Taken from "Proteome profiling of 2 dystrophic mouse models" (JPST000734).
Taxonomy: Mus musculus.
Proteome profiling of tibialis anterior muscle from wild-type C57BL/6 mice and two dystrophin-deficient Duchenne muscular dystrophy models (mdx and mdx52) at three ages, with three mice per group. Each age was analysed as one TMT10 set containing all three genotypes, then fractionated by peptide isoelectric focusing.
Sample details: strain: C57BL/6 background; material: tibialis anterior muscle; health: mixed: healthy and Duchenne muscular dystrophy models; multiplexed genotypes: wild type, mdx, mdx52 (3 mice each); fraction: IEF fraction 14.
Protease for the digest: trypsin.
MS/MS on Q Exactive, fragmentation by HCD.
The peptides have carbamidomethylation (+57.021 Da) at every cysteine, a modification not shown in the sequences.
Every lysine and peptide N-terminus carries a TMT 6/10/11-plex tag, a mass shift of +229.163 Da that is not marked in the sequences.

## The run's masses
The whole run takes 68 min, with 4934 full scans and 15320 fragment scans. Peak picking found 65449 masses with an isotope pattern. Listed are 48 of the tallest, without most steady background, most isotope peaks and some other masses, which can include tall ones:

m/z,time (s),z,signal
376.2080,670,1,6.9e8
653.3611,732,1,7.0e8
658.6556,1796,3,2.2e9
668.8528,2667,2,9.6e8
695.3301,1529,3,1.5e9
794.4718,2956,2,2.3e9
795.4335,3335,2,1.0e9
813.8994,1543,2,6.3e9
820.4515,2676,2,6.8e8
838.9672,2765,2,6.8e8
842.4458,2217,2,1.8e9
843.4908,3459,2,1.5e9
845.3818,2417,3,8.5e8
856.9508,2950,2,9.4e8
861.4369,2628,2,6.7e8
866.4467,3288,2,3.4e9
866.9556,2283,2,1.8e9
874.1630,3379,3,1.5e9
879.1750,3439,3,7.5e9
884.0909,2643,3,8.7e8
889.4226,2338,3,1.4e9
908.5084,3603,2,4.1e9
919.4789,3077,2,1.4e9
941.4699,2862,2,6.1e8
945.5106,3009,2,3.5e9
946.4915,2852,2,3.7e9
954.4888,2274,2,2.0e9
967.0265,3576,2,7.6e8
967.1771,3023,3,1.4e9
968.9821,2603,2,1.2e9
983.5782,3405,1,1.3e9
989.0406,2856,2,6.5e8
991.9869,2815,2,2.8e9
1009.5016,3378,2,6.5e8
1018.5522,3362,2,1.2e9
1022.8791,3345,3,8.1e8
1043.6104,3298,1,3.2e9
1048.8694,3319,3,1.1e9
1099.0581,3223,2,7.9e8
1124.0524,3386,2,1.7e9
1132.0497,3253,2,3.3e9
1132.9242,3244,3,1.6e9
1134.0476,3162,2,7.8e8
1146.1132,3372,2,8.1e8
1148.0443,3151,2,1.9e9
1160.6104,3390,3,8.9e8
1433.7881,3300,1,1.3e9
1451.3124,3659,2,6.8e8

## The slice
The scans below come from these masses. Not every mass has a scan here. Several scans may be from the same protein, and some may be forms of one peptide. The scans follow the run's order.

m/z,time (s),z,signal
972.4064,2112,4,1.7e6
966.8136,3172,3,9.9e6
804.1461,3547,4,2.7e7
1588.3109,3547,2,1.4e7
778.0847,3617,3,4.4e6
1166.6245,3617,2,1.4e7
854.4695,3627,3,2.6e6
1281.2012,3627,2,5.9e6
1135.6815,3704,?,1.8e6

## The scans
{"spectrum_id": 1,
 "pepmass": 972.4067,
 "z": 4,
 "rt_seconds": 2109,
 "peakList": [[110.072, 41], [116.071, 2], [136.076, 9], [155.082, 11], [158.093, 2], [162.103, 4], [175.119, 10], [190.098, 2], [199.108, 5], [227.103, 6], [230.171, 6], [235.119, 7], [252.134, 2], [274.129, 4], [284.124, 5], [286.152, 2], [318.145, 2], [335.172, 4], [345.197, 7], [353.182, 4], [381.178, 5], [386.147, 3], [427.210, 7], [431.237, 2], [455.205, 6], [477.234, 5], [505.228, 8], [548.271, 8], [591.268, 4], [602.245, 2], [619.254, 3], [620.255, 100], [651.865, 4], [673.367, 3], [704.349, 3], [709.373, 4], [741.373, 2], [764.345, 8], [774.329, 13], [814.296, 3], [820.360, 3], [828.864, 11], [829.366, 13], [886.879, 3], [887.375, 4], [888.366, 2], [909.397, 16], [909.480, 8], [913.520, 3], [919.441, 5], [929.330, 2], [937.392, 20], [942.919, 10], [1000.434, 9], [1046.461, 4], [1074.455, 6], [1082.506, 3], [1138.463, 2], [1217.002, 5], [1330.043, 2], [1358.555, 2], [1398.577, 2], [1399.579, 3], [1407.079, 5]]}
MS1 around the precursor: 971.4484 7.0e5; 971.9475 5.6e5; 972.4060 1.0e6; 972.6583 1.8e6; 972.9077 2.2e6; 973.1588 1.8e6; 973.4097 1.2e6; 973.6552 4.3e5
Proposed peptides:
1. DCDPGYHPGPEGTCDDIDECREYGSAICGAQR (99%)
Protein: Latent-transforming growth factor beta-binding protein 4 (Ltbp4, Q8K4G1)
Assignments: 110.072 = immonium H | 136.076 = immonium Y | 155.082 = int PG | 158.093 = y1-NH3 | 175.119 = y1 | 199.108 = int PE-CO | 227.103 = int PE | 230.171 = cleaved tag | 235.119 = int HP | 252.134 = int PGP | 284.124 = int GPE | 286.152 = y2-NH3 | 318.145 = int PGY | 345.197 = b1 | 381.178 = int PGPE | 431.237 = y4 | 455.205 = int PGYH | 477.234 = a2 | 505.228 = b2 | 591.268 = y5 | 602.245 = b3-H2O | 620.255 = b3 | 704.349 = y6 | 764.345 = y13^2+ | 774.329 = b5 | 828.864 = y14^2+ | 829.366 = y14^2+ M+1 | 909.397 = a6 | 919.441 = y9 | 937.392 = b6 | 942.919 = y16^2+ | 1000.434 = y17^2+ | 1046.461 = a7 | 1074.455 = b7 | 1082.506 = y10 | 1217.002 = y21^2+ | 1330.043 = y23^2+ | 1358.555 = y24^2+ | 1398.577 = y25-NH3^2+ | 1407.079 = y25^2+

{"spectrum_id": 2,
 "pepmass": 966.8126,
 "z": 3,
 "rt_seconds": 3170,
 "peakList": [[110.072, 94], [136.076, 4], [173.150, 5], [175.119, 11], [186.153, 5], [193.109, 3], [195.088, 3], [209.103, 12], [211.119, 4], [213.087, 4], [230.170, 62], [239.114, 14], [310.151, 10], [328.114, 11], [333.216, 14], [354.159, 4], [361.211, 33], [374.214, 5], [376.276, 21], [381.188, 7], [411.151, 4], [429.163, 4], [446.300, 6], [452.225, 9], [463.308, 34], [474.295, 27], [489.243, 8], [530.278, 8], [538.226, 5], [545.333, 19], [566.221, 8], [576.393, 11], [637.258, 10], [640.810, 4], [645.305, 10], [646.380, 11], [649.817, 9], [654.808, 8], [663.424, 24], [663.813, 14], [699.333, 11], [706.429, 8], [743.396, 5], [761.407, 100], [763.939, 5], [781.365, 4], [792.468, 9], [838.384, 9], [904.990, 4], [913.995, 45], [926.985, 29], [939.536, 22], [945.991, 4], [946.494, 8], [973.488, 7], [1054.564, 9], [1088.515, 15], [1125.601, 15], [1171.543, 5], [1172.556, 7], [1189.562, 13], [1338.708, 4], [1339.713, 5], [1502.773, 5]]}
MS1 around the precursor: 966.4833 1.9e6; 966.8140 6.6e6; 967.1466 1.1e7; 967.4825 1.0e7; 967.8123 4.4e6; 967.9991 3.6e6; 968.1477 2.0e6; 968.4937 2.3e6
Proposed peptides:
1. MIATDPDDTHAYNVADFESLSK (99%)
Protein: Collagen alpha-1(XII) chain (Col12a1, Q60847)
Assignments: 110.072 = immonium H | 136.076 = immonium Y | 209.103 = int HA | 211.119 = int TH-CO | 213.087 = int DP | 230.170 = cleaved tag | 239.114 = int TH | 310.151 = int THA | 328.114 = int DPD | 333.216 = a1 | 361.211 = b1 | 376.276 = y1 | 429.163 = int TDPD | 446.300 = a2 | 463.308 = y2 | 474.295 = b2 | 545.333 = b3 | 566.221 = int PDDTH | 576.393 = y3 | 637.258 = int PDDTHA | 646.380 = b4 | 654.808 = b10-H2O^2+ | 663.424 = y4 | 663.813 = b10^2+ | 699.333 = b11^2+ | 743.396 = b5-H2O | 761.407 = b5 | 792.468 = y5 | 939.536 = y6 | 973.488 = b7 | 1054.564 = y7 | 1088.515 = b8 | 1125.601 = y8 | 1171.543 = b9-H2O | 1172.556 = b9-H2O M+1 | 1189.562 = b9 | 1338.708 = y10 | 1339.713 = y10 M+1

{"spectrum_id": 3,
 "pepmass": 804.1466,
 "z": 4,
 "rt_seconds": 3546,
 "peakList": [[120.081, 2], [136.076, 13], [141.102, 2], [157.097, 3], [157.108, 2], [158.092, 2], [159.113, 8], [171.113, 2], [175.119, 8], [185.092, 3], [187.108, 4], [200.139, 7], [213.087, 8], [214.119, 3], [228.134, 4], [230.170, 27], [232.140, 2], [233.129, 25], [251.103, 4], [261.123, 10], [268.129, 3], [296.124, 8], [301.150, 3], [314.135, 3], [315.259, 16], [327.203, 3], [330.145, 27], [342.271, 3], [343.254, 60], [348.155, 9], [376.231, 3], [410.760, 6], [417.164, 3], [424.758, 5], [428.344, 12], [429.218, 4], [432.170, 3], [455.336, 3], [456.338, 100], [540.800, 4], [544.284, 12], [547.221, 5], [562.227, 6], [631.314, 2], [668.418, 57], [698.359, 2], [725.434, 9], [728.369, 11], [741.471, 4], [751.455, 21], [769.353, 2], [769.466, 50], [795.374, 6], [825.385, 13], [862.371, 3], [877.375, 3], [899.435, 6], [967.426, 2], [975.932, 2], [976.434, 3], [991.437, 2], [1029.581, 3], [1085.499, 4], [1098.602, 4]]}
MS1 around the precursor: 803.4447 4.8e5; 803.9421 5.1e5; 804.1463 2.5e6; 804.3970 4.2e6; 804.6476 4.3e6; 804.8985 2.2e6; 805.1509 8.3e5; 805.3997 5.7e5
Proposed peptides:
1. LIPDTPYSVNIVALYSDGEGNPSPSQGR + a calcium ion in place of two protons (+37.947 Da) (site open) (40%)
2. anything else (60%)
Protein: Collagen alpha-1(XII) chain (Col12a1, Q60847), if the peptide is right
Assignments: 136.076 = immonium Y | 157.097 = int PS-CO | 157.108 = y1-H2O | 158.092 = y1-NH3 | 159.113 = int SV-CO | 171.113 = int VA | 175.119 = y1 | 185.092 = int PS | 187.108 = int SV | 200.139 = int NI-CO | 213.087 = int PD | 214.119 = int VN | 228.134 = int NI | 230.170 = cleaved tag | 232.140 = y2 | 233.129 = int PY-CO | 251.103 = int YS | 261.123 = int PY | 296.124 = int PDT-H2O | 301.150 = int SVN | 314.135 = int PDT | 315.259 = a1 | 327.203 = int VNI | 330.145 = int PYS-H2O | 343.254 = b1 | 348.155 = int PYS | 428.344 = a2 | 429.218 = y4-H2O | 456.338 = b2 | 544.284 = y5 | 562.227 = y11^2+ | 631.314 = y6 | 668.418 = b4 | 728.369 = y7 | 741.471 = a5 | 751.455 = b5-H2O | 769.466 = b5 | 825.385 = y8-NH3 | 877.375 = y17-H2O^2+ | 899.435 = y9 | 991.437 = y19-NH3^2+ | 1029.581 = b7 | 1098.602 = b8-H2O

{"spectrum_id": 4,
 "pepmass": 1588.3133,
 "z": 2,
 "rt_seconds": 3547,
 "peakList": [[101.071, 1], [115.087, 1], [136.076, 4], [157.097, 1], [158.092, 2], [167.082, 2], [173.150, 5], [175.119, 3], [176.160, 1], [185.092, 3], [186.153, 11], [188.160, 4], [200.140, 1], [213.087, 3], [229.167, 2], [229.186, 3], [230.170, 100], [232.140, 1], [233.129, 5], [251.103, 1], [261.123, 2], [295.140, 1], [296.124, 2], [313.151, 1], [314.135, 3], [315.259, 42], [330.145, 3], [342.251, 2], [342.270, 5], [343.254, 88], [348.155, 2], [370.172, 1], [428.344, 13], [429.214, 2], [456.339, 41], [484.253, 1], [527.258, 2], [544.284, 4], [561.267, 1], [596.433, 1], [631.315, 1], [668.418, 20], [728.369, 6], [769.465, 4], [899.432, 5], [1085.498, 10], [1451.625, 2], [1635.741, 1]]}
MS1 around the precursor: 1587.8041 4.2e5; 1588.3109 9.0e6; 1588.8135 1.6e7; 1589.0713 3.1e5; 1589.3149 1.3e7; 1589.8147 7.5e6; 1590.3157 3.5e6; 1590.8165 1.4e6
Proposed peptides:
1. LIPDTPYSVNIVALYSDGEGNPSPSQGR (90%)
Protein: Collagen alpha-1(XII) chain (Col12a1, Q60847)
Assignments: 101.071 = immonium Q | 136.076 = immonium Y | 157.097 = int PS-CO | 158.092 = y1-NH3 | 167.082 = int PS-H2O | 175.119 = y1 | 185.092 = int PS | 213.087 = int PD | 230.170 = cleaved tag | 232.140 = y2 | 233.129 = int PY-CO | 251.103 = int YS | 261.123 = int PY | 295.140 = int PSQ-H2O | 296.124 = int PDT-H2O | 313.151 = int PSQ | 314.135 = int PDT | 315.259 = a1 | 330.145 = int PYS-H2O | 343.254 = b1 | 348.155 = int PYS | 370.172 = int PSQG | 428.344 = a2 | 456.339 = b2 | 527.258 = y5-NH3 | 544.284 = y5 | 561.267 = int PYSVN | 631.315 = y6 | 668.418 = b4 | 728.369 = y7 | 769.465 = b5 | 899.432 = y9 | 1085.498 = y11

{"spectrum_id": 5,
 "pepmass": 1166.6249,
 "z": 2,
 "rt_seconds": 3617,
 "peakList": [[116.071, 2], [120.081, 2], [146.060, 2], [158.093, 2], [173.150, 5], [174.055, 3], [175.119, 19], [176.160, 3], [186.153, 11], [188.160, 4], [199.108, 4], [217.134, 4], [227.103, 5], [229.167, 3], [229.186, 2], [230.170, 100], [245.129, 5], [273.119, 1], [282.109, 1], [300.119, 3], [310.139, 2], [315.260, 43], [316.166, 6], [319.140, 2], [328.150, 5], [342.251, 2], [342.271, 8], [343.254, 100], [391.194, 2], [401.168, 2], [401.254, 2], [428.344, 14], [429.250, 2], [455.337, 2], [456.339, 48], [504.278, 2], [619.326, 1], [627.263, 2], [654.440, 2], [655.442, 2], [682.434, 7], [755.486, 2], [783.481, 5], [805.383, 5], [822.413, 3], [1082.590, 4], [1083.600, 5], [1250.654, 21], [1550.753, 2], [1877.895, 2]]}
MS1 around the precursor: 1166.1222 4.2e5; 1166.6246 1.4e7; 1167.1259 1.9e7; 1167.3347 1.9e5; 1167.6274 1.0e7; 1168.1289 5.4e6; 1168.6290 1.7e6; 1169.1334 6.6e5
Proposed peptides:
1. LLPETPSDPFAIW(+3.99)QITDR (90%)
Protein: Collagen alpha-1(XII) chain (Col12a1, Q60847)
Assignments: 120.081 = immonium F | 158.093 = y1-NH3 | 175.119 = y1 | 199.108 = int TP | 217.134 = int PF-CO | 227.103 = int PE | 230.170 = cleaved tag | 245.129 = int PF | 273.119 = y2-NH3 | 282.109 = int PSD-H2O | 300.119 = int PSD | 310.139 = int PET-H2O | 315.260 = a1 | 316.166 = int PFA | 319.140 = int W(+3.99)Q | 328.150 = int PET | 343.254 = b1 | 391.194 = y3 | 401.168 = int TPSD | 428.344 = a2 | 429.250 = int PFAI | 456.339 = b2 | 504.278 = y4 | 619.326 = int PFAIW(+3.99) | 627.263 = int PETPSD | 654.440 = a4 | 682.434 = b4 | 755.486 = a5 | 783.481 = b5 | 805.383 = y6-NH3 | 822.413 = y6 | 1082.590 = b8 | 1083.600 = b8 M+1 | 1250.654 = y10

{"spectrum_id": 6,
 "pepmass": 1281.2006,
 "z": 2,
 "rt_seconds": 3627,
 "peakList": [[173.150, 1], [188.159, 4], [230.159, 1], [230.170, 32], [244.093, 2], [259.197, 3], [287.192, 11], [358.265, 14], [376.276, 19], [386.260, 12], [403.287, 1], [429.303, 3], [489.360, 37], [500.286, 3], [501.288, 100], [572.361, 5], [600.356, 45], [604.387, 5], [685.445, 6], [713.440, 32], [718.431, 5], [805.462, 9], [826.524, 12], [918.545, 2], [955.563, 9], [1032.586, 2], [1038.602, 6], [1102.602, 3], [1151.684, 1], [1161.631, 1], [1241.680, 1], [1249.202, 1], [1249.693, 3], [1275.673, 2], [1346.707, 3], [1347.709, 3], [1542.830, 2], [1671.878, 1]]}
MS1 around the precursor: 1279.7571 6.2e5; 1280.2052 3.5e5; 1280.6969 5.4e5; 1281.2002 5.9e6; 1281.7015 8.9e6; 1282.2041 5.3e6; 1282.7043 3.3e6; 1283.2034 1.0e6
Proposed peptides:
1. GVDVIIEM(+15.99)LANENLSNDLK (99%)
Protein: Quinone oxidoreductase (Cryz, P47199)
Assignments: 230.170 = cleaved tag | 244.093 = int NE | 259.197 = a1 | 287.192 = b1 | 358.265 = a2 | 376.276 = y1 | 386.260 = b2 | 489.360 = y2 | 501.288 = b3 | 572.361 = a4 | 600.356 = b4 | 604.387 = y3 | 685.445 = a5 | 713.440 = b5 | 718.431 = y4 | 805.462 = y5 | 826.524 = b6 | 918.545 = y6 | 955.563 = b7 | 1032.586 = y7 | 1038.602 = b8-CH4SO | 1102.602 = b8 | 1151.684 = b9-CH4SO | 1161.631 = y8 | 1249.202 = prec-CH4SO^2+ | 1249.693 = prec-CH4SO^2+ M+1 | 1275.673 = y9 | 1346.707 = y10 | 1347.709 = y10 M+1 | 1542.830 = y12-CH4SO | 1671.878 = y13-CH4SO

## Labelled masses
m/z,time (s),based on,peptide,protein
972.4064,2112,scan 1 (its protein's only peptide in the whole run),DCDPGYHPGPEGTCDDIDECREYGSAICGAQR,Ltbp4 (rests on one peptide)
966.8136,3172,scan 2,MIATDPDDTHAYNVADFESLSK,Col12a1
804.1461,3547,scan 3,"LIPDTPYSVNIVALYSDGEGNPSPSQGR, carrying a calcium ion in place of two protons (+37.947 Da) at an undetermined site (only a guess)","Col12a1, if the peptide is right"
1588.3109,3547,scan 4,LIPDTPYSVNIVALYSDGEGNPSPSQGR,Col12a1
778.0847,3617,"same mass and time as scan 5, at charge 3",LLPETPSDPFAIW(+3.99)QITDR,Col12a1
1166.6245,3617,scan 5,LLPETPSDPFAIW(+3.99)QITDR,Col12a1
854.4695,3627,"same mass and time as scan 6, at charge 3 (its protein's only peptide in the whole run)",GVDVIIEM(+15.99)LANENLSNDLK,Cryz (rests on one peptide)
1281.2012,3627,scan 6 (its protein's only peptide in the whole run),GVDVIIEM(+15.99)LANENLSNDLK,Cryz (rests on one peptide)
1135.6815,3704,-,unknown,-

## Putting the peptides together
- Scans 2, 4 and 5: 3 peptides of Collagen alpha-1(XII) chain (Col12a1, Q60847). These scans cover residues 1345-1366, 1996-2023 and 2587-2604 of its 3120 residues. Scan 3 may belong here too.